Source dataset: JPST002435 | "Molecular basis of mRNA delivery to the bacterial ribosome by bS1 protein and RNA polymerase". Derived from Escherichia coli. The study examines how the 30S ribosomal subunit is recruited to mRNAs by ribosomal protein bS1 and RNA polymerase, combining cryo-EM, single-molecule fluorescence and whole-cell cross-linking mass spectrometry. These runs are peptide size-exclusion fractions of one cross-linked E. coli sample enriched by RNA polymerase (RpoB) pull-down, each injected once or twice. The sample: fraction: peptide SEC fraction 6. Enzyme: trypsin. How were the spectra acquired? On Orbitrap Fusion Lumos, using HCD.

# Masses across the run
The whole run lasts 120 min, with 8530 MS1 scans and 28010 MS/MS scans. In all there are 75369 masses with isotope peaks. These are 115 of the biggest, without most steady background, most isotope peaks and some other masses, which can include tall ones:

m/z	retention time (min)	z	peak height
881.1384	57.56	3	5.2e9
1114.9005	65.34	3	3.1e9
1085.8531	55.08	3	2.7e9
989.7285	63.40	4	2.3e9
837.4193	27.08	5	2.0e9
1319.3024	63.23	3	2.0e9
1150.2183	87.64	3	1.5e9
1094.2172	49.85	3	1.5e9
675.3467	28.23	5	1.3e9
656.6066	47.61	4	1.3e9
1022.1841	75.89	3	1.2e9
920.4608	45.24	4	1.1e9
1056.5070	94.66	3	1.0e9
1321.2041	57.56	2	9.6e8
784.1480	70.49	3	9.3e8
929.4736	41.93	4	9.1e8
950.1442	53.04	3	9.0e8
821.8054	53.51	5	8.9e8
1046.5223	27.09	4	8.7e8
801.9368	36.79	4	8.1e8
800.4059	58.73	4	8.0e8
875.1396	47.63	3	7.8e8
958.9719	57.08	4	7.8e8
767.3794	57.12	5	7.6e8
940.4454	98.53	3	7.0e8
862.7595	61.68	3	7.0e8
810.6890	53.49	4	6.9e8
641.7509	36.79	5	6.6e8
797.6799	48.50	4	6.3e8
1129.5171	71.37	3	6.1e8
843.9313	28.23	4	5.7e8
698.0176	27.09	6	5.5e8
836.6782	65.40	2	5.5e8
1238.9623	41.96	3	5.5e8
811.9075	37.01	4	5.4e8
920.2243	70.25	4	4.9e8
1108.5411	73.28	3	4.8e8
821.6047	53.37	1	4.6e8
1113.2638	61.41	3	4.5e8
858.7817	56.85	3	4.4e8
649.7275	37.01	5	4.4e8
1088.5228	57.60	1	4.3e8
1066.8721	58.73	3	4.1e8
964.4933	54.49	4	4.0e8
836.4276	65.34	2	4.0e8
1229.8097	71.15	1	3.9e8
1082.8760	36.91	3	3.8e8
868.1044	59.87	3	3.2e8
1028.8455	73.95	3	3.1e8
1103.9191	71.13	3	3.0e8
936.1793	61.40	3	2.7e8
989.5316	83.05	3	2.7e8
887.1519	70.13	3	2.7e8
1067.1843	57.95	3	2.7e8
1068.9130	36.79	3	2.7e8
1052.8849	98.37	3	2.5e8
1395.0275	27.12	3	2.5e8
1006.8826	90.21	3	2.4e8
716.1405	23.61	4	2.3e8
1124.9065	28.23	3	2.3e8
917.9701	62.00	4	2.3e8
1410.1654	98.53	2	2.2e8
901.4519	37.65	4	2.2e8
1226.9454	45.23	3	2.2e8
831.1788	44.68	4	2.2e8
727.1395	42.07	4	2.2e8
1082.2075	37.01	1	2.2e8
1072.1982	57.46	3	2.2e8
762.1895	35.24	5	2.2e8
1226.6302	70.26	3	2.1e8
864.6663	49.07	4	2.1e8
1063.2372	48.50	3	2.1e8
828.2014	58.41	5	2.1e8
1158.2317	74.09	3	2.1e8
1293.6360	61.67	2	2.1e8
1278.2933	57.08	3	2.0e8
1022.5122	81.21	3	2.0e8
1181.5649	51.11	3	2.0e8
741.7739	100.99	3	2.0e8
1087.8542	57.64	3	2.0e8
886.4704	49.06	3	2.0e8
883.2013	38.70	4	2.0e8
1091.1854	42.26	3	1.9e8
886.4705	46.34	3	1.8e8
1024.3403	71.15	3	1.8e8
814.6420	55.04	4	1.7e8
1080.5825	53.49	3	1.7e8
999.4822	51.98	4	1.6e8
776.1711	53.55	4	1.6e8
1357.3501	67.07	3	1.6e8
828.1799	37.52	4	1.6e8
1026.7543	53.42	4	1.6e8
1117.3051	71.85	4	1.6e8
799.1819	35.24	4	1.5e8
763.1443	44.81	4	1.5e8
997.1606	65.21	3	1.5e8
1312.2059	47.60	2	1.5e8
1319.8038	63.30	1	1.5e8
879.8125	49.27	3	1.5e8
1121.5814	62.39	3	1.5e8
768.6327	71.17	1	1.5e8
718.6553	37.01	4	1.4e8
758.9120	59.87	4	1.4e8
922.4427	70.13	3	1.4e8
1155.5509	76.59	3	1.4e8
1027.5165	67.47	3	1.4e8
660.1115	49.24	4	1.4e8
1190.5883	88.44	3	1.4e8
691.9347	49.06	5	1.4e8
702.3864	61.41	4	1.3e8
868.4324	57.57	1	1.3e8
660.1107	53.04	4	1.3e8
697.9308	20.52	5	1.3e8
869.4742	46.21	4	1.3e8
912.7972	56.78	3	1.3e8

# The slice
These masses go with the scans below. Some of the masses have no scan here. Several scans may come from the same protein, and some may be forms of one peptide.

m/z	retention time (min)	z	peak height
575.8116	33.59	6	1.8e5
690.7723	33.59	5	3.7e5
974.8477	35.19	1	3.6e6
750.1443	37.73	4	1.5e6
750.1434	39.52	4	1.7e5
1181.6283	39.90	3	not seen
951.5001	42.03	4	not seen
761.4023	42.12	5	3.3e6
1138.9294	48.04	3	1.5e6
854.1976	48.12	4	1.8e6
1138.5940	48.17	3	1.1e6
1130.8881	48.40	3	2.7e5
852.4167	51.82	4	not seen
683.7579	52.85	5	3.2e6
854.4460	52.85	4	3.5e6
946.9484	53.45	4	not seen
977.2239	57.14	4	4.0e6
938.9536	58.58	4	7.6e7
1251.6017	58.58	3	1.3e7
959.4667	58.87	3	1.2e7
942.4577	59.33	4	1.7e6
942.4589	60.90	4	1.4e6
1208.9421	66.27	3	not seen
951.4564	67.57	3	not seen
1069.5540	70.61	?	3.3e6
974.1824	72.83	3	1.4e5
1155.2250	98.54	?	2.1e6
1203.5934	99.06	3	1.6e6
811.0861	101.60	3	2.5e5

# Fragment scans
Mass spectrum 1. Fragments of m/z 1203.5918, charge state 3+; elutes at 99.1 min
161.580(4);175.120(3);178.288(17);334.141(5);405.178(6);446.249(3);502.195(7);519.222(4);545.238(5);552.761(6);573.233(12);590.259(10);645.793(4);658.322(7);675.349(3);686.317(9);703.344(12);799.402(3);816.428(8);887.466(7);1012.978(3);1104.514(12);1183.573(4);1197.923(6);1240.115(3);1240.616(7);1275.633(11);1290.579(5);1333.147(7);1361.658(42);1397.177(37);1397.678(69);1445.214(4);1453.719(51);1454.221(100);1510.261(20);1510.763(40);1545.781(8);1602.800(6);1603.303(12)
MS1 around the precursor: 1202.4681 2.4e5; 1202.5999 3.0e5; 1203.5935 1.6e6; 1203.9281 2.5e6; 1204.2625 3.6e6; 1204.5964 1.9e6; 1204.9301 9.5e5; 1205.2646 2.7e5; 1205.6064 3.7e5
Explained peaks: y1 +R 175.120, y3 +RD 446.249, y9 1104.514, y9++ 552.761, y11 +AD 1290.579, y11++ 645.793, y21++ 1183.573, y22++ +L 1240.115, y23++ +A 1275.633, y24++ +D 1333.147, y25++ +G 1361.658, y26++ +A 1397.177, y27++ +L 1453.719, y28++ +I 1510.261, y29++ +A 1545.781, y30++ +N 1602.800, b3 +FGE 334.141, b4 +A 405.178, b5 +N 519.222, b6 +A 590.259, b7 +I 703.344, b8 +L 816.428, b9 +A 887.466, y27-NH3++ 1445.214, b5-NH3 502.195, b6-NH3 573.233, b7-NH3 686.317, b8-NH3 799.402, a7 675.349, parent-NH3+++ 1197.923, y22++ iso1 1240.616, y26++ iso1 1397.678, y27++ iso1 1454.221, y28++ iso1 1510.763, y30++ iso1 1603.303
Possible sequences:
* FGEANAILAGDALQTLAFSILSDADMPEVSDRDR, 90%
Source protein: Farnesyl diphosphate synthase (ispA, P22939)

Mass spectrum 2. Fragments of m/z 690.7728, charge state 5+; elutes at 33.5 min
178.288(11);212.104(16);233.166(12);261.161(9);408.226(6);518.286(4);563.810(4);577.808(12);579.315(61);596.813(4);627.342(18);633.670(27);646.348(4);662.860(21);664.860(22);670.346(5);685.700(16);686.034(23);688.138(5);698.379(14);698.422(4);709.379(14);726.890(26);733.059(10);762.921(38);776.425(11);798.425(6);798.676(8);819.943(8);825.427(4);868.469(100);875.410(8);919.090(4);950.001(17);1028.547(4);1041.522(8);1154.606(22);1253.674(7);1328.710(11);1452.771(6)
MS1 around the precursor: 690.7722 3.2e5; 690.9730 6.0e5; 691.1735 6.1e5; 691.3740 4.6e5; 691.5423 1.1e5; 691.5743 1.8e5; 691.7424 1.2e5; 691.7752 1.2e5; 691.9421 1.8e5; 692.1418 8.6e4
Explained peaks: no ion series assigned
Possible sequences: no confident match

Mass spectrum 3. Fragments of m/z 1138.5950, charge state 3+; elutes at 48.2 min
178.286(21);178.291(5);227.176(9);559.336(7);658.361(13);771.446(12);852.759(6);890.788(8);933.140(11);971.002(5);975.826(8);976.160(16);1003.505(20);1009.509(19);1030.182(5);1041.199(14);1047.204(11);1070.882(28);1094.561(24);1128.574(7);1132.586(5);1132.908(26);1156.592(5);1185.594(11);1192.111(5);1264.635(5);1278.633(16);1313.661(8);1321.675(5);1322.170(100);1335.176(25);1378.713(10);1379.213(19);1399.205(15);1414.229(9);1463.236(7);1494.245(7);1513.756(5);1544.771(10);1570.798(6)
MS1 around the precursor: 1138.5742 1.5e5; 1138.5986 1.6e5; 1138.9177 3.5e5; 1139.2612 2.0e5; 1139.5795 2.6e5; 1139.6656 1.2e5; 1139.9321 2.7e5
Explained peaks: y4 559.336, y16++ 971.002, y20++ 1156.592, y21++ +A 1192.111, y23++ +PY 1322.170, y24++ +L 1378.713, y25++ +A 1414.229, y26++ +C[Carbamidomethyl] 1494.245, y27++ +T 1544.771, y27+++ 1030.182, b2 +IL 227.176, b6 658.361, b7 +L 771.446, b28++ 1570.798, y22-H2O++ 1264.635, y23-NH3++ 1313.661, parent-H2O+++ 1132.586, y24++ iso1 1379.213
Possible sequences:
* ILVTC[Carbamidomethyl]ALPYANGSIHLGHMLEHIQADVWVR, 90%
Source protein: Methionine--tRNA ligase (metG, P00959)

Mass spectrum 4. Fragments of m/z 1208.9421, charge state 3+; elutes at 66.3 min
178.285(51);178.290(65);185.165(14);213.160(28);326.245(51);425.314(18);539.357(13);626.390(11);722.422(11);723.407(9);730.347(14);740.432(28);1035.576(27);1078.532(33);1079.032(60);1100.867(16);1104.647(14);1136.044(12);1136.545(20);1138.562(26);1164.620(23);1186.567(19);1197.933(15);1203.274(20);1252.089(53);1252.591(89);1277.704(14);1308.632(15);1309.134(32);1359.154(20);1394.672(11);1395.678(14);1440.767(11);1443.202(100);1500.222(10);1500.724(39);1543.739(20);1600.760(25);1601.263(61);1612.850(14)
Explained peaks: y8 1035.576, y9 +E 1164.620, y10 +I 1277.704, y11 +Y 1440.767, y13 +AT 1612.850, y18++ 1078.532, y19++ +D 1136.044, y20++ +T 1186.567, y21++ +M 1252.089, y22++ +I 1308.632, y23++ +T 1359.154, y24++ +A 1394.672, y25++ +P 1443.202, y26++ +N 1500.222, y27++ +S 1543.739, y28++ +N 1600.760, b2 +VI 213.160, b3 +L 326.245, b4 +V 425.314, b5 +N 539.357, b6 +S 626.390, b7 +N 740.432, b7-H2O 722.422, b7-NH3 723.407, b11-H2O 1104.647, a2 185.165, parent-NH3+++ 1203.274, y18++ iso1 1079.032, y19++ iso1 1136.545, y21++ iso1 1252.591, y22++ iso1 1309.134, y28++ iso1 1601.263
Possible sequences:
* VILVNSNPATIMTDPEMADATYIEPIHWEVVR, 99%
Source protein: Carbamoyl phosphate synthase large chain (carB, P63737)

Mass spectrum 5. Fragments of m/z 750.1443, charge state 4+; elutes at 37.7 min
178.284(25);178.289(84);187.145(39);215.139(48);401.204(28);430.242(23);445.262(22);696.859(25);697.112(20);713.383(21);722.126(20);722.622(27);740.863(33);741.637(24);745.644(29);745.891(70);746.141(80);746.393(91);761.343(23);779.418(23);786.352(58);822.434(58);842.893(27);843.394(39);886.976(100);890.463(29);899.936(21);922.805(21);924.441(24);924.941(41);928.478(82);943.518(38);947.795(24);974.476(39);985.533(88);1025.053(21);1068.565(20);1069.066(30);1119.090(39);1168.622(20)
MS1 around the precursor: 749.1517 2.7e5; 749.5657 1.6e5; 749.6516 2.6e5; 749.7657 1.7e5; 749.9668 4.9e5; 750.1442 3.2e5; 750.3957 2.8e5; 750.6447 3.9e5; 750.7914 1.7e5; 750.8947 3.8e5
Explained peaks: y16++ 886.976, y17++ +I 943.518, y18++ +Y 1025.053, y19++ +S 1068.565, y20++ +T 1119.090, y20+++ 746.393, y21++ +V 1168.622, y21+++ 779.418, y22+++ +E 822.434, y24+++ +GF 890.463, y25+++ +N 928.478, b2 +LT 215.139, a2 187.145, parent-H2O++++ 745.644, parent-NH3++++ 745.891, parent-NH3++++ iso1 746.141, y19++ iso1 1069.066
Possible sequences:
* LTNGFEVTSYIGGEGHNLQE[Methyl]HSVILIR, 15%
* LTNGFEVTSYIGGE[Methyl]GHNLQEHSVILIR, 15%
Source protein: Small ribosomal subunit protein uS12 (rpsL, P0A7S5), if the peptide is right

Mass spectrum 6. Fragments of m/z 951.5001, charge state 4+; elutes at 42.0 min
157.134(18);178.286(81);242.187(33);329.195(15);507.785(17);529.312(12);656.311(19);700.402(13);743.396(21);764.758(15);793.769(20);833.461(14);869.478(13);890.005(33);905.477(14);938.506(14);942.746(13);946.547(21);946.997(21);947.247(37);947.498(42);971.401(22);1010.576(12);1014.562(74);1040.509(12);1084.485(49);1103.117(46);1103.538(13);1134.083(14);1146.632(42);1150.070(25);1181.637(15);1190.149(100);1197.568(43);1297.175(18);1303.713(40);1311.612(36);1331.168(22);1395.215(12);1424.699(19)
Explained peaks: y3 +PGR 329.195, y5 +TV 529.312, y10 1014.562, y10++ 507.785, y16++ 833.461, y17++ +I 890.005, y18++ +I 946.547, y19++ +Q 1010.576, y21++ +GQ 1103.117, y22++ +S 1146.632, y22+++ 764.758, y23++ +S 1190.149, y23+++ 793.769, y26++ +GGI 1303.713, y26+++ 869.478, b10 971.401, b11 +I 1084.485, b12 +L 1197.568, b14 +GG 1311.612, b14++ 656.311, b15 +I 1424.699, b27++ 1331.168, b28++ +K 1395.215, y23-NH3++ 1181.637, parent-H2O++++ 946.997, parent-NH3++++ 947.247, int(LK) 242.187, parent-NH3++++ iso1 947.498
Possible sequences:
* DGFQSNHAGGILGGISSGQQIIAHMALKPTSSITVPGR, 90%
Source protein: Chorismate synthase (aroC, P63610)

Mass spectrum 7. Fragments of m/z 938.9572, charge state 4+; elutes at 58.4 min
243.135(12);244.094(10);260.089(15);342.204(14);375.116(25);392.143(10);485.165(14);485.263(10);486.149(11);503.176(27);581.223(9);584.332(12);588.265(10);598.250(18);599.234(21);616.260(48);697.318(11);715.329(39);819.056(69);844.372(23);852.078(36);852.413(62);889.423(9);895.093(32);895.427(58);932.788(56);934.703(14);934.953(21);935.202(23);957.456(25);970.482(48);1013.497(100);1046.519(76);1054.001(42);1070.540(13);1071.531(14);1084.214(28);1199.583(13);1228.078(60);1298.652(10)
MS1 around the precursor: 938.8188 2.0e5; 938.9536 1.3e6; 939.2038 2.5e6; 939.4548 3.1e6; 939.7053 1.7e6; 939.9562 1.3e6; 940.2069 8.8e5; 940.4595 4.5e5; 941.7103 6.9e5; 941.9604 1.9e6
Explained peaks: y9 1071.531, y17++ 1054.001, y20++ +PNH 1228.078, y20+++ 819.056, y21+++ +V 852.078, y22+++ +E 895.093, y23+++ +I 932.788, y24+++ +I 970.482, y25+++ +E 1013.497, y26+++ +V 1046.519, y27+++ +L 1084.214, b3 +SGD 260.089, b4 +D 375.116, b5 +Q 503.176, b6 +L 616.260, b7 +V 715.329, b8 +E 844.372, b9 +I 957.456, b10 +I 1070.540, b11 +E 1199.583, b12 +V 1298.652, b5-H2O 485.165, b5-NH3 486.149, b6-H2O 598.250, b6-NH3 599.234, b7-H2O 697.318, a6 588.265, parent-NH3++++ 934.703, int(EI) 243.135, int(DQ) 244.094, int(LVE) 342.204, int(EIIE) 485.263, y21+++ iso1 852.413, y22+++ iso1 895.427, parent-NH3++++ iso1 934.953, parent-NH3++++ iso2 935.202
Possible sequences:
* SGDDQLVEIIEVPNHPWFVAC[Carbamidomethyl]QFHPEFTSTPR, 90%
Source protein: CTP synthase (pyrG, P0A7E7)

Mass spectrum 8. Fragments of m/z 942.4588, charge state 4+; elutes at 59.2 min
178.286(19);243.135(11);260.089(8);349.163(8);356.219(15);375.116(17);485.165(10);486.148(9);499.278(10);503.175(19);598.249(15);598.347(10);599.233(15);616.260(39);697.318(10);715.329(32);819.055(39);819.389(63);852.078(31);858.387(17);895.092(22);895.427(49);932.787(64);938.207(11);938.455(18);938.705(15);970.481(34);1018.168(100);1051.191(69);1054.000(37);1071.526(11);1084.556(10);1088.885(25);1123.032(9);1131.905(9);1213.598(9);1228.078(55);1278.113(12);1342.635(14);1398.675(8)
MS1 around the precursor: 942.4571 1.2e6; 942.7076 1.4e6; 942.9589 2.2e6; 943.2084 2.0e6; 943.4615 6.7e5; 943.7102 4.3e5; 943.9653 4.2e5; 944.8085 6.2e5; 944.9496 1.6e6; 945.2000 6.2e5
Explained peaks: y9 1071.526, y17++ 1054.000, y20++ +PNH 1228.078, y20+++ 819.055, y21+++ +V 852.078, y22+++ +E 895.092, y23++ +I 1398.675, y23+++ 932.787, y24+++ +I 970.481, y25+++ +E[Methyl] 1018.168, y26+++ +V 1051.191, y27+++ +L 1088.885, b3 +SGD 260.089, b4 +D 375.116, b5 +Q 503.175, b6 +L 616.260, b7 +V 715.329, b8 +E[Methyl] 858.387, b10 +II 1084.556, b11 +E 1213.598, b5-H2O 485.165, b5-NH3 486.148, b6-H2O 598.249, b6-NH3 599.233, b7-H2O 697.318, parent-NH3++++ 938.207, int(VE[Methyl]) 243.135, int(PNH) 349.163, int(LVE[Methyl]) 356.219, int(E[Methyl]IIE) 499.278, y20+++ iso1 819.389, y22+++ iso1 895.427, parent-NH3++++ iso1 938.455, parent-NH3++++ iso2 938.705
Possible sequences:
* SGDDQLVE[Methyl]IIEVPNHPWFVAC[Carbamidomethyl]QFHPEFTSTPR, 40%
Source protein: CTP synthase (pyrG, P0A7E7), if the peptide is right

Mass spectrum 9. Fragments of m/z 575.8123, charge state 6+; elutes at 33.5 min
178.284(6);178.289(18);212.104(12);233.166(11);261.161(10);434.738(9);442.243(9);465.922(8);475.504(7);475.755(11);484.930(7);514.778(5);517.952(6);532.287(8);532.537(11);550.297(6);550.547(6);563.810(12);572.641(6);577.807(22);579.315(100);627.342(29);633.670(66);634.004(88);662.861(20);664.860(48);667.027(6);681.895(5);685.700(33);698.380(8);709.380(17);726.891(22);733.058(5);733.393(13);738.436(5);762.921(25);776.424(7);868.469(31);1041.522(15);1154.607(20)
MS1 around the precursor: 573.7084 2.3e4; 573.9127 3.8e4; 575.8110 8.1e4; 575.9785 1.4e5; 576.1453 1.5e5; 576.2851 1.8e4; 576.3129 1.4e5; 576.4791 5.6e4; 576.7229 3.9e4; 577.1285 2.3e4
Explained peaks: no ion series assigned
Possible sequences: unassigned

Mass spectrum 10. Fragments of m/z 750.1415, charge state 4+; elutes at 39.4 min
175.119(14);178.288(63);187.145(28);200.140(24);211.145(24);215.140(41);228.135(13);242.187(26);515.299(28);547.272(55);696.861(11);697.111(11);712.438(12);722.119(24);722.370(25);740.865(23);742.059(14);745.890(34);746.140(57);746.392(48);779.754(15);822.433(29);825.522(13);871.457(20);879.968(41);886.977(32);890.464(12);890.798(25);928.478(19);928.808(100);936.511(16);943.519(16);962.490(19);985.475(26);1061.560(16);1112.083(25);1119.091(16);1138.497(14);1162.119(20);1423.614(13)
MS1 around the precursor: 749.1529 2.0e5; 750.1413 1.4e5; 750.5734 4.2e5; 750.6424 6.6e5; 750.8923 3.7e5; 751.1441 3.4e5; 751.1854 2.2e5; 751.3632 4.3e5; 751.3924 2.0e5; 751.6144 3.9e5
Explained peaks: y1 +R 175.119, y16++ 879.968, y17++ +I 936.511, y19++ +SY 1061.560, y20++ +T 1112.083, y22+++ +E[Methyl]V 822.433, y23+++ +F 871.457, y24+++ +G 890.464, y25+++ +N 928.478, b2 +LT 215.140, a2 187.145, parent-NH3++++ 745.890, int(IGG) 228.135, parent-NH3++++ iso1 746.140, parent-NH3++++ iso2 746.392, y24+++ iso1 890.798
Possible sequences:
* LTNGFE[Methyl]VTSYIGGEGHNLQEHSVILIR, 35%
Source protein: Small ribosomal subunit protein uS12 (rpsL, P0A7S5), if the peptide is right

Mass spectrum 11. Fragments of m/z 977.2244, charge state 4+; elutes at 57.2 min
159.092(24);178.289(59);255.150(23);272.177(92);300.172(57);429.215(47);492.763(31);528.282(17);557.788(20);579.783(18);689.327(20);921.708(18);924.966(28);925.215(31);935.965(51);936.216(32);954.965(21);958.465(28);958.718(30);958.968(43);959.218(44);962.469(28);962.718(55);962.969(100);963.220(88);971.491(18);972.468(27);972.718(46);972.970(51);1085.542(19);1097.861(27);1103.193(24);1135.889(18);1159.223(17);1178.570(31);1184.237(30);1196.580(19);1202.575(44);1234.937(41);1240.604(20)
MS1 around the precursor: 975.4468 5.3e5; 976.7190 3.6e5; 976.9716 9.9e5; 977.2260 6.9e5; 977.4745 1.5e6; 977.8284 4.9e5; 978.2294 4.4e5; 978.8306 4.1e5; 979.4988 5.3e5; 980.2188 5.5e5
Explained peaks: y5 689.327, y26+++ 1103.193, y30+++ 1240.604, b2 +WL 300.172, b3 +E 429.215, b15++ 935.965, a2 272.177, parent-H2O++++ 972.718, parent-NH3++++ 972.970, imm(W) 159.092
Possible sequences:
* WLELGLTDEEKQNQWEQLAEQYDELKHEFEK, 40%

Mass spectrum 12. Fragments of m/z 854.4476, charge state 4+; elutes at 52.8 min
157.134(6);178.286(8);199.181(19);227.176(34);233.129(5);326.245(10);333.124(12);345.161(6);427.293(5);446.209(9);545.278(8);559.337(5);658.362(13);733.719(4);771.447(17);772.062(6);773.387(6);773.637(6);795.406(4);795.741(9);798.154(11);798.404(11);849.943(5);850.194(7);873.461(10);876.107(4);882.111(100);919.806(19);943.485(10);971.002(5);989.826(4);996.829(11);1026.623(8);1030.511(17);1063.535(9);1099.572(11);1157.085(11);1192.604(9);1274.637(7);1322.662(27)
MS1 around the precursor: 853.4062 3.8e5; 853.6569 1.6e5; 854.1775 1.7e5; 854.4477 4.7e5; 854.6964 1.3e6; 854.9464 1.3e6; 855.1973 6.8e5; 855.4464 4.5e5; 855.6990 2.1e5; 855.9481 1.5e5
Against scan 3, this peptide measures about 1.00 Da heavier. Recurring here: that scan's b2, b6, b7, y4 and y16++. Shifted by that mass, divided by the ion's charge: that scan's y20++ to 1157.085, y21++ to 1192.604, y23++ to 1322.662, y27+++ to 1030.511.
Explained peaks: y4 559.337, y7 +QAD 873.461, y13+++ 545.278, y16++ +HLG 971.002, y19++ +GSI 1099.572, y20++ +N[Deamidated] 1157.085, y21++ +A 1192.604, y21+++ 795.406, y23++ +PY 1322.662, y23+++ 882.111, y24+++ +L 919.806, y25+++ +A 943.485, y26+++ +C[Carbamidomethyl] 996.829, y27+++ +T 1030.511, y28+++ +V 1063.535, b2 +IL 227.176, b3 +V 326.245, b4 +T 427.293, b6 +C[Carbamidomethyl]A 658.362, b7 +L 771.447, a2 199.181, parent-H2O++++ 849.943, parent-NH3++++ 850.194, int(TC[Carbamidomethyl]A) 333.124, int(C[Carbamidomethyl]AL) 345.161, int(TC[Carbamidomethyl]AL) 446.209, y21+++ iso1 795.741
Possible sequences:
* ILVTC[Carbamidomethyl]ALPYAN[Deamidated]GSIHLGHMLEHIQADVWVR, 90%
Source protein: Methionine--tRNA ligase (metG, P00959)

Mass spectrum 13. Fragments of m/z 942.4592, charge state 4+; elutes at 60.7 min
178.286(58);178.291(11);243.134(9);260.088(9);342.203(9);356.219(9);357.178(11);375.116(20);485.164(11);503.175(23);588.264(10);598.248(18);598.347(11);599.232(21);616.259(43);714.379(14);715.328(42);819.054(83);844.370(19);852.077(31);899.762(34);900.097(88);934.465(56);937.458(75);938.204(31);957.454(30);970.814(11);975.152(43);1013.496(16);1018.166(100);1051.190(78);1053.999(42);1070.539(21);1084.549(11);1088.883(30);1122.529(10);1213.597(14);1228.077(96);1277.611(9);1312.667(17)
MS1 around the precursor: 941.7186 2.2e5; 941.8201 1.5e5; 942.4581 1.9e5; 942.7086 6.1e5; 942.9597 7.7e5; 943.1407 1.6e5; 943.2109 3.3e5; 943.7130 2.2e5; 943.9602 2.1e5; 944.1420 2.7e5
Explained peaks: y8 934.465, y17++ 1053.999, y18++ +H 1122.529, y20++ +PN 1228.077, y20+++ 819.054, y21++ +V 1277.611, y21+++ 852.077, y22+++ +E[Methyl] 899.762, y23+++ +I 937.458, y24+++ +I 975.152, y25+++ +E 1018.166, y26+++ +V 1051.190, y27+++ +L 1088.883, b3 +SGD 260.088, b4 +D 375.116, b5 +Q 503.175, b6 +L 616.259, b7 +V 715.328, b8 +E 844.370, b9 +I 957.454, b10 +I 1070.539, b11 +E[Methyl] 1213.597, b12 +V 1312.667, b5-H2O 485.164, b6-H2O 598.248, b6-NH3 599.232, a6 588.264, parent-NH3++++ 938.204, int(EI) 243.134, int(LVE) 342.203, int(EII) 356.219, int(DQL) 357.178, y22+++ iso1 900.097
Possible sequences:
* SGDDQLVEIIE[Methyl]VPNHPWFVAC[Carbamidomethyl]QFHPEFTSTPR, 40%
Source protein: CTP synthase (pyrG, P0A7E7), if the peptide is right

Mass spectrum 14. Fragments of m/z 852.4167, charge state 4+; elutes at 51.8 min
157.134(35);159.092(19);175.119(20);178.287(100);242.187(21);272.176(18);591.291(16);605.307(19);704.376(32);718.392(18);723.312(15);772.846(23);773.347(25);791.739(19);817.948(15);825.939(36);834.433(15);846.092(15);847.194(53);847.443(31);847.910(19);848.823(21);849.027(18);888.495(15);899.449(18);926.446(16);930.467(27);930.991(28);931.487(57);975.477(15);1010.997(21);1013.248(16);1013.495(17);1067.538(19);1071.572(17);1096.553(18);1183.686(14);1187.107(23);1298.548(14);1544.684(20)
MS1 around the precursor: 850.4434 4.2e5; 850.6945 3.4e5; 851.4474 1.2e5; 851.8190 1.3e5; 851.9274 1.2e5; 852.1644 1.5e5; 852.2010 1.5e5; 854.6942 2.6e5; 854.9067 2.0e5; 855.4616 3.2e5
Explained peaks: y1 +R 175.119, y4 +TEW 591.291, y5 +I 704.376, y7 +AL 888.495, y10 +PVV 1183.686, y13++ +C[Carbamidomethyl]KY 817.948, parent-H2O++++ 847.910, imm(W) 159.092
Possible sequences:
* HVANM[Oxidation]ENANSTEFVPDC[Carbamidomethyl]KYPVVALITEWR, 50%
* HVANMENANSTEFVP[Oxidation]DC[Carbamidomethyl]KYPVVALITEWR, 5%
Source protein: CTP synthase (pyrG, P0A7E7), if the peptide is right

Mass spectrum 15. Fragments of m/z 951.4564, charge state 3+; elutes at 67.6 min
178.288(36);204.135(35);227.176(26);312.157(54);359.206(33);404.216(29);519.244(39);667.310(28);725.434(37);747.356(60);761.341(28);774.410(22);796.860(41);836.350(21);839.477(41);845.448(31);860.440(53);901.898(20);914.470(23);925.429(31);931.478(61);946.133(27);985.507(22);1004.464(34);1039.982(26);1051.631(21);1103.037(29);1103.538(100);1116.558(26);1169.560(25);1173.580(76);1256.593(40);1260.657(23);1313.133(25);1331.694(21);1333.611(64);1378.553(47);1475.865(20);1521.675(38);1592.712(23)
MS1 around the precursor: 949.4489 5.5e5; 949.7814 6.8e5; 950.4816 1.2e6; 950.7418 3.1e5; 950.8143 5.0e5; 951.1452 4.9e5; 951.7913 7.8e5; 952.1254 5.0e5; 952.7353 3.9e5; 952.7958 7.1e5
Explained peaks: y2 +GK 204.135, y4 +AE 404.216, y5 +D 519.244, y7 +DL 747.356, y8 +L 860.440, y9 +A 931.478, y11 +GQ 1116.558, y12 +G 1173.580, y13 +C[Carbamidomethyl] 1333.611, y13++ 667.310, y15 +GM 1521.675, y15++ 761.341, y16 +A 1592.712, y16++ 796.860, y19++ +SGI 925.429, y21++ +SA 1004.464, y22++ +A 1039.982, b7 774.410, b8 +A 845.448, b13 1260.657, b14 +A 1331.694, b9-H2O 914.470, b10-H2O 985.507
Possible sequences:
* ISMISELASASGIAGMC[Carbamidomethyl]GGQALDLDAEGK, 99%
Source protein: Farnesyl diphosphate synthase (ispA, P22939)

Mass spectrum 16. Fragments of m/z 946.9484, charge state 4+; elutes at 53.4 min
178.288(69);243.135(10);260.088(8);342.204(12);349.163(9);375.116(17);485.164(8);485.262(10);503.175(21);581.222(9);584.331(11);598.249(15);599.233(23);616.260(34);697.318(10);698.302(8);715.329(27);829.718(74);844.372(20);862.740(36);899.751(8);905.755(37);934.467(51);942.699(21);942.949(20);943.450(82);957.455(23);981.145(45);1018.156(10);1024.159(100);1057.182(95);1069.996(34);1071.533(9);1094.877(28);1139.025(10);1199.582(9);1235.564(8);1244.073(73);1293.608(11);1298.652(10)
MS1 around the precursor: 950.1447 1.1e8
Explained peaks: y8 934.467, y9 +H 1071.533, y17++ 1069.996, y20++ +PNH 1244.073, y20+++ 829.718, y21++ +V 1293.608, y21+++ 862.740, y22+++ +E 905.755, y23+++ +I 943.450, y24+++ +I 981.145, y25+++ +E 1024.159, y26+++ +V 1057.182, y27+++ +L 1094.877, b3 +SGD 260.088, b4 +D 375.116, b5 +Q 503.175, b6 +L 616.260, b7 +V 715.329, b8 +E 844.372, b9 +I 957.455, b11 +IE 1199.582, b12 +V 1298.652, y20-NH3++ 1235.564, b5-H2O 485.164, b6-H2O 598.249, b6-NH3 599.233, b7-H2O 697.318, b7-NH3 698.302, parent-NH3++++ 942.699, int(EI) 243.135, int(LVE) 342.204, int(PNH) 349.163, int(EIIE) 485.262, parent-NH3++++ iso1 942.949
Possible sequences:
* SGDDQLVEIIEVPNHPW[Dioxidation]FVAC[Carbamidomethyl]QFHPEFTSTPR, 35%
Source protein: CTP synthase (pyrG, P0A7E7), if the peptide is right

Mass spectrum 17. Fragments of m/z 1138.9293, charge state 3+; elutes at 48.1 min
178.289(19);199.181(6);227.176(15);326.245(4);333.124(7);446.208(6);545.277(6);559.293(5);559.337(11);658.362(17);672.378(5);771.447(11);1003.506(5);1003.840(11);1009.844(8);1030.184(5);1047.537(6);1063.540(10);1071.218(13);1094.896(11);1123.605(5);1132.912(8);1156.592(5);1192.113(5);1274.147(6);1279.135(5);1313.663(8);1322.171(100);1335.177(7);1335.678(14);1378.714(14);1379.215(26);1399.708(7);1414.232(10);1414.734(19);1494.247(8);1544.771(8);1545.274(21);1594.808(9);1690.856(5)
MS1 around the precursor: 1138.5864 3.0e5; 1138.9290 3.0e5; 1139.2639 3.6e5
Explained peaks: y4 559.337, y9 1123.605, y14 1690.856, y20++ 1156.592, y21++ +A 1192.113, y23++ +PY 1322.171, y24++ +L 1378.714, y25++ +A 1414.232, y26++ +C[Carbamidomethyl] 1494.247, y27++ +T 1544.771, y27+++ 1030.184, b2 +IL 227.176, b3 +V 326.245, b6 +TC[Carbamidomethyl]A 658.362, b7 +L 771.447, y23-NH3++ 1313.663, a2 199.181, parent-NH3+++ 1132.912, int(TC[Carbamidomethyl]A) 333.124, int(TC[Carbamidomethyl]AL) 446.208, y24++ iso1 1379.215, y25++ iso1 1414.734, y27++ iso1 1545.274
Possible sequences:
* ILVTC[Carbamidomethyl]ALPYANGSIHLGHMLEHIQADVWVR selected as M+1, 90%
Source protein: Methionine--tRNA ligase (metG, P00959)

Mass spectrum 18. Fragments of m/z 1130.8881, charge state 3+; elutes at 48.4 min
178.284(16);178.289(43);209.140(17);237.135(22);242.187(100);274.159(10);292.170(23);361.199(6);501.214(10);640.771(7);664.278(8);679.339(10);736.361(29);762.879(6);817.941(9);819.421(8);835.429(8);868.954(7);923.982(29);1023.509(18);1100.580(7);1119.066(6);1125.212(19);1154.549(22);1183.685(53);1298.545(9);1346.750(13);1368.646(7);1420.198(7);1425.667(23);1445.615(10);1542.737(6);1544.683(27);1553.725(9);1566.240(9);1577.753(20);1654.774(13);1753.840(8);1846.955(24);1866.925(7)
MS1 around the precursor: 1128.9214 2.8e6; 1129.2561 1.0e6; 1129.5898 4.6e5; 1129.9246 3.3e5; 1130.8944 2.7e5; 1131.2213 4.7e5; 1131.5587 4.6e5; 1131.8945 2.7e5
Explained peaks: y2 +WR 361.199, y10 1183.685, y11 +Y 1346.750, y13++ +C[Carbamidomethyl]K 817.941, y15 +PD 1846.955, y15++ 923.982, y27++ 1577.753, b2 +HV 237.135, b12 1298.545, b13 +F 1445.615, b14 +V 1544.683, b12-H2O++ 640.771, a2 209.140, parent-NH3+++ 1125.212, int(PDC[Carbamidomethyl]K) 501.214, int(PDC[Carbamidomethyl]KY) 664.278
Possible sequences:
* HVANMENANSTEFVPDC[Carbamidomethyl]KYPVVALITEWR, 90%
Source protein: CTP synthase (pyrG, P0A7E7)

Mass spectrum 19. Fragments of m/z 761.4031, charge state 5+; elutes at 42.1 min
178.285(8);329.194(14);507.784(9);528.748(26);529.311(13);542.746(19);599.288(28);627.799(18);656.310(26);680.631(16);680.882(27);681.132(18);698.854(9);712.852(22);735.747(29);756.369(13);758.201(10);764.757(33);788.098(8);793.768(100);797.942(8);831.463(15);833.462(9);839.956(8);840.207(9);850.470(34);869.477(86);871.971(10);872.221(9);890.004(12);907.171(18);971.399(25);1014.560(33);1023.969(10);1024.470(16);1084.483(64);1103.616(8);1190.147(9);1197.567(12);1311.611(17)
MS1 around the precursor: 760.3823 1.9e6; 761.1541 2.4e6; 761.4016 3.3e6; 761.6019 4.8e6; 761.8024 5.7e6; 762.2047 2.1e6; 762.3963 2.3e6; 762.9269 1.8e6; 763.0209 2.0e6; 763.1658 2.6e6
Same neutral mass as scan 6, in a different charge state and at about the same time. Shared peaks include scan 6's y10, y10++, y16++, y17++, y22+++, y23++, y23+++ and y26+++.
Explained peaks: y3 +PGR 329.194, y5 +TV 529.311, y10 1014.560, y10++ 507.784, y15++ 797.942, y16++ +A 833.462, y17++ +I 890.004, y21+++ 735.747, y22+++ +S 764.757, y23++ +S 1190.147, y23+++ 793.768, y24+++ +I 831.463, y25+++ +G 850.470, y26+++ +G 869.477, y27+++ +L 907.171, b10 971.399, b11 +I 1084.483, b11++ 542.746, b12 +L 1197.567, b12++ 599.288, b13++ +G 627.799, b14 +G 1311.611, b14++ 656.310, b15++ +I 712.852, b16++ +S 756.369
Possible sequences:
* DGFQSNHAGGILGGISSGQQIIAHMALKPTSSITVPGR, 90%
Source protein: Chorismate synthase (aroC, P63610)

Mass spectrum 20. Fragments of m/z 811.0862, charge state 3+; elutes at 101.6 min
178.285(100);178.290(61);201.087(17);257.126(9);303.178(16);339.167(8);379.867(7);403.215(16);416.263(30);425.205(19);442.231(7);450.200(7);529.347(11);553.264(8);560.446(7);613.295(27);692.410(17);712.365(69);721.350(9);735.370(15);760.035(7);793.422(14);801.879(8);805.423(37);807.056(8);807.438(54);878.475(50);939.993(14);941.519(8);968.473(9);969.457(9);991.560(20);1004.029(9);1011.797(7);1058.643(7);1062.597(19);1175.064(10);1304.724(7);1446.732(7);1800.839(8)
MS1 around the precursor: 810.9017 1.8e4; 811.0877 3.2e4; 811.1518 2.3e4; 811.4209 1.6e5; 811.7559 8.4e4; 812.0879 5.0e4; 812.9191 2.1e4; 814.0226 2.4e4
Explained peaks: y2 +QR 303.178, y3 +I 416.263, y4 +I 529.347, y5 +Y 692.410, y6 +D 807.438, y7 +A 878.475, y8 +L 991.560, y9 +A 1062.597, y11 +LE 1304.724, y17++ 939.993, y18++ +Q 1004.029, b4 425.205, b5 +Q 553.264, b9 969.457, b7-H2O 735.370, int(AE) 201.087, int(LAEQ) 442.231
Possible sequences:
* [Gln->pyro-Glu]-QLAEQSLDTSALEALADYIIQR, 50%
* [Gln->pyro-Glu]-QLAEQSIDTSALEALADYIIQR, 50%
Source protein: Farnesyl diphosphate synthase (ispA, P22939)

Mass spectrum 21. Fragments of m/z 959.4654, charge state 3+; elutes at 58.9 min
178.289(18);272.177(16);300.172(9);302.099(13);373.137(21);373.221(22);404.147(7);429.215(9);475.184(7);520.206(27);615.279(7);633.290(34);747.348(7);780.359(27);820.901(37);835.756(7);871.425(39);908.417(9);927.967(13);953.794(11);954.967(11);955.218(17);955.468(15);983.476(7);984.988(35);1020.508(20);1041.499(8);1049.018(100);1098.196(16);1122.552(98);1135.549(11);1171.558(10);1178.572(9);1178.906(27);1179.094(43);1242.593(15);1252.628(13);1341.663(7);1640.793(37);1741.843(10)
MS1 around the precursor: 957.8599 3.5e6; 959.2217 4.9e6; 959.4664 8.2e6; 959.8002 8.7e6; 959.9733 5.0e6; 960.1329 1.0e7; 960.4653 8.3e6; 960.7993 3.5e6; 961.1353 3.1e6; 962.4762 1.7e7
Explained peaks: y3 +PTR 373.221, y6 +VC[Carbamidomethyl]D 747.348, y8 +HV 983.476, y10 +ST 1171.558, y11 +A 1242.593, y12 +V 1341.663, y15 +PMA 1640.793, y15++ 820.901, y16 +T 1741.843, y16++ 871.425, y17++ +I 927.967, y18++ +N 984.988, y19++ +A 1020.508, y20++ +G 1049.018, y21++ +F 1122.552, y22++ +L 1179.094, y23++ +F 1252.628, b3 +DGE 302.099, b4 +A 373.137, b5 +F 520.206, b6 +L 633.290, b7 +F 780.359, b9 +GA 908.417, b11 +NI 1135.549, b6-H2O 615.279, parent-NH3+++ 953.794
Possible sequences:
* DGEAFLFGANITPMAVASTHVVC[Carbamidomethyl]DPTR, 99%
Source protein: SsrA-binding protein (smpB, P0A834)

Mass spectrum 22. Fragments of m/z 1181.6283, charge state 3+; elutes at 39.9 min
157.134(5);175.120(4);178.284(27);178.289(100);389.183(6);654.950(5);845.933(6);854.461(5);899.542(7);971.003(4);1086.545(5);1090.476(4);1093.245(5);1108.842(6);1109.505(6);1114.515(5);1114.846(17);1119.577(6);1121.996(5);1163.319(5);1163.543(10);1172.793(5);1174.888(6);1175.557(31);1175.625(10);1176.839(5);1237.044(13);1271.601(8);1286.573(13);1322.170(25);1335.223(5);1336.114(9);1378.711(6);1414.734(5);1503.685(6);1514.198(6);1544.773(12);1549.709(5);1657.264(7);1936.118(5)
Explained peaks: y1 +R 175.120, y14++ 845.933, y16++ +HL 971.003, y23++ 1322.170, y24++ +L 1378.711, y27++ +TC[Carbamidomethyl]A 1544.773, b8 899.542, b24++ 1335.223, parent-NH3+++ 1175.625
Possible sequences:
* KILVTC[Carbamidomethyl]ALPYANGSIHLGHMLEHIQADVWVR selected as M+1, 60%
Source protein: Methionine--tRNA ligase (metG, P00959), if the peptide is right

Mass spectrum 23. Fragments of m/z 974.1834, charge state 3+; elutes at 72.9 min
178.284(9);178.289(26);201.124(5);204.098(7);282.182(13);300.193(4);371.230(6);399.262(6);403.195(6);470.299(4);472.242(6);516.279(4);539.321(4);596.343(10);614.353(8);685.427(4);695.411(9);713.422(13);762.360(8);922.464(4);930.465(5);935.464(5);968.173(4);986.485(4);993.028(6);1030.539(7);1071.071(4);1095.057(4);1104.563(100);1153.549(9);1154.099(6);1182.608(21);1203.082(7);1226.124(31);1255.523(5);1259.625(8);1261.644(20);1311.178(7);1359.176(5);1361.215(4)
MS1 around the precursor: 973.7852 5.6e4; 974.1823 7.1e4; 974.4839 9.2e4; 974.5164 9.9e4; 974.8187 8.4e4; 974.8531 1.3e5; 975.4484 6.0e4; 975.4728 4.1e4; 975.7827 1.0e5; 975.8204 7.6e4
Explained peaks: y17++ 935.464, y21++ 1104.563, y22++ +V 1154.099, y23++ +G 1182.608, y24++ +S 1226.124, y25++ +A 1261.644, y26++ +V 1311.178, b2 +VT 201.124, b3 +V 300.193, b4 +V 399.262, b5 +A 470.299, b7 +SG 614.353, b8 +V 713.422, b3-H2O 282.182, b6-H2O 539.321, b7-H2O 596.343, b8-H2O 695.411, a8 685.427, parent-H2O+++ 968.173, int(TVVA) 371.230
Possible sequences:
* VTVVASGVPAGLGEPVFDRLDADIAHALM, 90%
Source protein: Chorismate synthase (aroC, P63610)

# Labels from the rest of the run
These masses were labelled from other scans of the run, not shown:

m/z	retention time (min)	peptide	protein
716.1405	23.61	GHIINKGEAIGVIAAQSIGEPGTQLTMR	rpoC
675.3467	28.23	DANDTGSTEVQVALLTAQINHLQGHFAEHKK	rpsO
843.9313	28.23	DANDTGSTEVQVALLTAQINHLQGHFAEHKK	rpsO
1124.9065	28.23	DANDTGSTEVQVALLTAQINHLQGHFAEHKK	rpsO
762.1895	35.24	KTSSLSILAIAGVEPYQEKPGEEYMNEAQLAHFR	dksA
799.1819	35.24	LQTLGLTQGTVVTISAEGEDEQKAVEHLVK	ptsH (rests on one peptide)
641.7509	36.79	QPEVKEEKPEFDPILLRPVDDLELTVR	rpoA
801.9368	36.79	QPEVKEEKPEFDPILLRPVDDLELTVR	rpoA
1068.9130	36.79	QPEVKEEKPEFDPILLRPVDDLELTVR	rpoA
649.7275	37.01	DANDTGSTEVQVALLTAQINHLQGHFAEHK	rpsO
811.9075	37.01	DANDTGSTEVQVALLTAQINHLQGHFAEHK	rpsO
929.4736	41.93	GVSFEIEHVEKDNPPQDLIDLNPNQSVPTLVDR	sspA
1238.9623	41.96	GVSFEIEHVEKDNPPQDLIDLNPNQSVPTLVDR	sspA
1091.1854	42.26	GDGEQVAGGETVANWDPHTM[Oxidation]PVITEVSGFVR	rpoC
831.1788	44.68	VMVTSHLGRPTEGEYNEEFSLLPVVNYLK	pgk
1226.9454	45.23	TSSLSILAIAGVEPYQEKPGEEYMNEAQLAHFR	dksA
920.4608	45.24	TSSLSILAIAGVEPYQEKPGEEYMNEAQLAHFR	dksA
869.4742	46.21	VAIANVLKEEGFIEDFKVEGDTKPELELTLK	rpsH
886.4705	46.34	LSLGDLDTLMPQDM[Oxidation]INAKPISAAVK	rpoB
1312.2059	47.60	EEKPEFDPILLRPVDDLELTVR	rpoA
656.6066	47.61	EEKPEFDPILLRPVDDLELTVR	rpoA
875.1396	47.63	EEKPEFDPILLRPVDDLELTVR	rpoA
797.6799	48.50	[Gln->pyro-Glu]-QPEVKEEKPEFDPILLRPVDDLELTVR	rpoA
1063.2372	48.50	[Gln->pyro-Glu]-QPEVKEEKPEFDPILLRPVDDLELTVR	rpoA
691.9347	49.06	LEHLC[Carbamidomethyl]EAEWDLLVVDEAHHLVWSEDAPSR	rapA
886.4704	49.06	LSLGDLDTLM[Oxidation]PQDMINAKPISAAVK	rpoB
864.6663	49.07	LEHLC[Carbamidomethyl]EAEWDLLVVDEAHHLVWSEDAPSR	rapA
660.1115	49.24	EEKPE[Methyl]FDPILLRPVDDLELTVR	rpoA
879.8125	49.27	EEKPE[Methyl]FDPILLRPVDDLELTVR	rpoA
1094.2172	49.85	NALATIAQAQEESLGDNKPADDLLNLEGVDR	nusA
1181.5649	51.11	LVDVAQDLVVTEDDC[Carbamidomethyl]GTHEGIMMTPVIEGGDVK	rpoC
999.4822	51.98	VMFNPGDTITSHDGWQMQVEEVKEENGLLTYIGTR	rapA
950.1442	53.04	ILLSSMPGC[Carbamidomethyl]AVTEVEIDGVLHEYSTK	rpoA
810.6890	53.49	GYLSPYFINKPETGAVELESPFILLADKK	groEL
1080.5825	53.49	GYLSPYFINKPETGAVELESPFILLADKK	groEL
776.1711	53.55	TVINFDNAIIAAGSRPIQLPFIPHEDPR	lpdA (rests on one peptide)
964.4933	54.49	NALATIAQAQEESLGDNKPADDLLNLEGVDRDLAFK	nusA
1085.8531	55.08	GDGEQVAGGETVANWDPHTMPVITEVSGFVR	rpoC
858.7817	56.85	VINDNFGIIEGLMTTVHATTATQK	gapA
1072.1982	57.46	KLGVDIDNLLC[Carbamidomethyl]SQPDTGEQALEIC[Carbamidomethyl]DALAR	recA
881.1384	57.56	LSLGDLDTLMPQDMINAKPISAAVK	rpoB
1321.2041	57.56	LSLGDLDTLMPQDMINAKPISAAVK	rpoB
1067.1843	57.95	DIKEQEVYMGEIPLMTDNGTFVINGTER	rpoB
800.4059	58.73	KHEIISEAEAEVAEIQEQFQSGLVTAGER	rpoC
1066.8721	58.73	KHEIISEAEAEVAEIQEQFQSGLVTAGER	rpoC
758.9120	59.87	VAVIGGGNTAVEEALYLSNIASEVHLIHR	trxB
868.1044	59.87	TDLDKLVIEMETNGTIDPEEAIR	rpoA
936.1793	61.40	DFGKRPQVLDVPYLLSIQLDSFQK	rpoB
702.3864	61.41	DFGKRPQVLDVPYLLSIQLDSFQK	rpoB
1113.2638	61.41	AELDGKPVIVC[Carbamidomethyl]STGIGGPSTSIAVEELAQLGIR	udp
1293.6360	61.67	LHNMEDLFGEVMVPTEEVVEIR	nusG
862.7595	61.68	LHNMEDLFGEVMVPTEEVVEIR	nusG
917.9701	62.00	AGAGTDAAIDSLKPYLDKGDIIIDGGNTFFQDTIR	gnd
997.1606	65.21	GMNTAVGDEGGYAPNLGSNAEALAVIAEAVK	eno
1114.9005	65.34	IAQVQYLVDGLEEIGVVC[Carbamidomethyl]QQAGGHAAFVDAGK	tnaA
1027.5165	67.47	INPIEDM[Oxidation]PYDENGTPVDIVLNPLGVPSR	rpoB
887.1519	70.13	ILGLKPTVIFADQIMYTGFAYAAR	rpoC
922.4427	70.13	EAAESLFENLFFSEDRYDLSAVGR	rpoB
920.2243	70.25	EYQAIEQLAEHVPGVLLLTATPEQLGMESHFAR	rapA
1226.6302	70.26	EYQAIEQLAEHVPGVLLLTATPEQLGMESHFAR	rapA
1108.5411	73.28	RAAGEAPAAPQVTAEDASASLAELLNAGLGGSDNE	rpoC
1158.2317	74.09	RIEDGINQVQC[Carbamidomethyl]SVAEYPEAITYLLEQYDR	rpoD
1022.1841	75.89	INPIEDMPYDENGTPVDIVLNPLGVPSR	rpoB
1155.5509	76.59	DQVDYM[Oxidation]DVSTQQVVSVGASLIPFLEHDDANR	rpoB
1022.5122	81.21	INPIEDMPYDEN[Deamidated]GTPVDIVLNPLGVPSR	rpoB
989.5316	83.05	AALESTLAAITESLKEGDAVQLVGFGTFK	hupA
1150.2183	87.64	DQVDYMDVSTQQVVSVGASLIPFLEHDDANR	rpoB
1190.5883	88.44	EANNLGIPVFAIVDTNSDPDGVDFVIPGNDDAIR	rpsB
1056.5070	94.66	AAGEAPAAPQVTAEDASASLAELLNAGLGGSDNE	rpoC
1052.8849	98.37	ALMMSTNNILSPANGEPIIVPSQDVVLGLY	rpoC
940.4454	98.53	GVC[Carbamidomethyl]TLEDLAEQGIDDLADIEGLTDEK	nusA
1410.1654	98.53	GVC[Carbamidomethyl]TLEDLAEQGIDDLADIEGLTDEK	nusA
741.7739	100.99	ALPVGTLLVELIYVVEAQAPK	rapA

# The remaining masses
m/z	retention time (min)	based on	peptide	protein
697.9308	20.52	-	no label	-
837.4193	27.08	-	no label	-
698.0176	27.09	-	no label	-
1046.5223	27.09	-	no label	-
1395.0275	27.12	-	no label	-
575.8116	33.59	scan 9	no label	-
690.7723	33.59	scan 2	no label	-
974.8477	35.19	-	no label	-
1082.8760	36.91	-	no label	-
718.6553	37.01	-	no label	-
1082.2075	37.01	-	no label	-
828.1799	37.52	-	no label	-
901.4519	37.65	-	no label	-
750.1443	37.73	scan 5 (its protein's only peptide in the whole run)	LTNGFEVTSYIGGEGHNLQE[Methyl]HSVILIR (only a guess)	rpsL, if the peptide is right (rests on one peptide)
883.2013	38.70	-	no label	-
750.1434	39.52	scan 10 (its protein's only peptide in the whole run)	LTNGFE[Methyl]VTSYIGGEGHNLQEHSVILIR (only a guess)	rpsL, if the peptide is right (rests on one peptide)
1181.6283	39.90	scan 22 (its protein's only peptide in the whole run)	KILVTC[Carbamidomethyl]ALPYANGSIHLGHMLEHIQADVWVR selected as M+1 (uncertain)	metG, if the peptide is right (rests on one peptide)
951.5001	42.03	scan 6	DGFQSNHAGGILGGISSGQQIIAHMALKPTSSITVPGR	aroC
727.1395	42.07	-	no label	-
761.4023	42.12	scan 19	DGFQSNHAGGILGGISSGQQIIAHMALKPTSSITVPGR	aroC
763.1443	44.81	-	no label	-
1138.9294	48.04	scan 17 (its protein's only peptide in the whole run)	ILVTC[Carbamidomethyl]ALPYANGSIHLGHMLEHIQADVWVR selected as M+1	metG (rests on one peptide)
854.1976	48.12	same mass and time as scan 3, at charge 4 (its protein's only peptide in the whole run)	ILVTC[Carbamidomethyl]ALPYANGSIHLGHMLEHIQADVWVR	metG (rests on one peptide)
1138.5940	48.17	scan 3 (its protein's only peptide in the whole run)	ILVTC[Carbamidomethyl]ALPYANGSIHLGHMLEHIQADVWVR	metG (rests on one peptide)
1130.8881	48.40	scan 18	HVANMENANSTEFVPDC[Carbamidomethyl]KYPVVALITEWR	pyrG
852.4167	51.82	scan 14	HVANM[Oxidation]ENANSTEFVPDC[Carbamidomethyl]KYPVVALITEWR (uncertain)	pyrG, if the peptide is right
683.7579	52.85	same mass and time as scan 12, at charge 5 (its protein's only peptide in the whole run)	ILVTC[Carbamidomethyl]ALPYAN[Deamidated]GSIHLGHMLEHIQADVWVR	metG (rests on one peptide)
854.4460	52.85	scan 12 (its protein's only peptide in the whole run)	ILVTC[Carbamidomethyl]ALPYAN[Deamidated]GSIHLGHMLEHIQADVWVR	metG (rests on one peptide)
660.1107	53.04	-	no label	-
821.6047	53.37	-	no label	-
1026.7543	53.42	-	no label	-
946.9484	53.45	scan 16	SGDDQLVEIIEVPNHPW[Dioxidation]FVAC[Carbamidomethyl]QFHPEFTSTPR (only a guess)	pyrG, if the peptide is right
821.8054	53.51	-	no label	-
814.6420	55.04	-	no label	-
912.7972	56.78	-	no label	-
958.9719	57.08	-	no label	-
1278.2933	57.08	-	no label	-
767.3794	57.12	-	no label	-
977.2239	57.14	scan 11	WLELGLTDEEKQNQWEQLAEQYDELKHEFEK (only a guess)	-
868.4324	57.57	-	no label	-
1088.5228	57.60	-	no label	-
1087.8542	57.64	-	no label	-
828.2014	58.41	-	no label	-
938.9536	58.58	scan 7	SGDDQLVEIIEVPNHPWFVAC[Carbamidomethyl]QFHPEFTSTPR	pyrG
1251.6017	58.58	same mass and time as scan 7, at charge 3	SGDDQLVEIIEVPNHPWFVAC[Carbamidomethyl]QFHPEFTSTPR	pyrG
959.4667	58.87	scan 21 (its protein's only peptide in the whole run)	DGEAFLFGANITPMAVASTHVVC[Carbamidomethyl]DPTR	smpB (rests on one peptide)
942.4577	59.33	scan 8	SGDDQLVE[Methyl]IIEVPNHPWFVAC[Carbamidomethyl]QFHPEFTSTPR (only a guess)	pyrG, if the peptide is right
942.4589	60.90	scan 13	SGDDQLVEIIE[Methyl]VPNHPWFVAC[Carbamidomethyl]QFHPEFTSTPR (only a guess)	pyrG, if the peptide is right
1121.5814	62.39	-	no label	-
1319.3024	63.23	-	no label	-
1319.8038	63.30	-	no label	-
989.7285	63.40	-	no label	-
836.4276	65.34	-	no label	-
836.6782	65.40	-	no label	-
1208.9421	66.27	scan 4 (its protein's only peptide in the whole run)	VILVNSNPATIMTDPEMADATYIEPIHWEVVR	carB (rests on one peptide)
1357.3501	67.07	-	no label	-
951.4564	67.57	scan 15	ISMISELASASGIAGMC[Carbamidomethyl]GGQALDLDAEGK	ispA
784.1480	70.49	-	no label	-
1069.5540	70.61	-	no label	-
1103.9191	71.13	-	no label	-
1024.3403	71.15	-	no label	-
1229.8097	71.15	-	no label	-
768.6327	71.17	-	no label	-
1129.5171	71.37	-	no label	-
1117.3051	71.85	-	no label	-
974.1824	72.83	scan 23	VTVVASGVPAGLGEPVFDRLDADIAHALM	aroC
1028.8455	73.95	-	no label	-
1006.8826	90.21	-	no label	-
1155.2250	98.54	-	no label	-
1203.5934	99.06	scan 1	FGEANAILAGDALQTLAFSILSDADMPEVSDRDR	ispA
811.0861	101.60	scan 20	[Gln->pyro-Glu]-QLAEQSLDTSALEALADYIIQR (I or L uncertain)	ispA

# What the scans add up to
- Scans 1, 15 and 20: 3 peptides of Farnesyl diphosphate synthase (ispA, P22939). These scans cover residues 105-167 and 276-297 of its 299 residues.
- Scans 6, 19 and 23: 2 peptides of Chorismate synthase (aroC, P63610). These scans cover residues 207-235 and 266-303 of its 361 residues.
- Scans 7 and 18: 2 peptides of CTP synthase (pyrG, P0A7E7). These scans cover residues 392-420 and 492-523 of its 545 residues. Scans 8, 13, 14 and 16 may belong here too.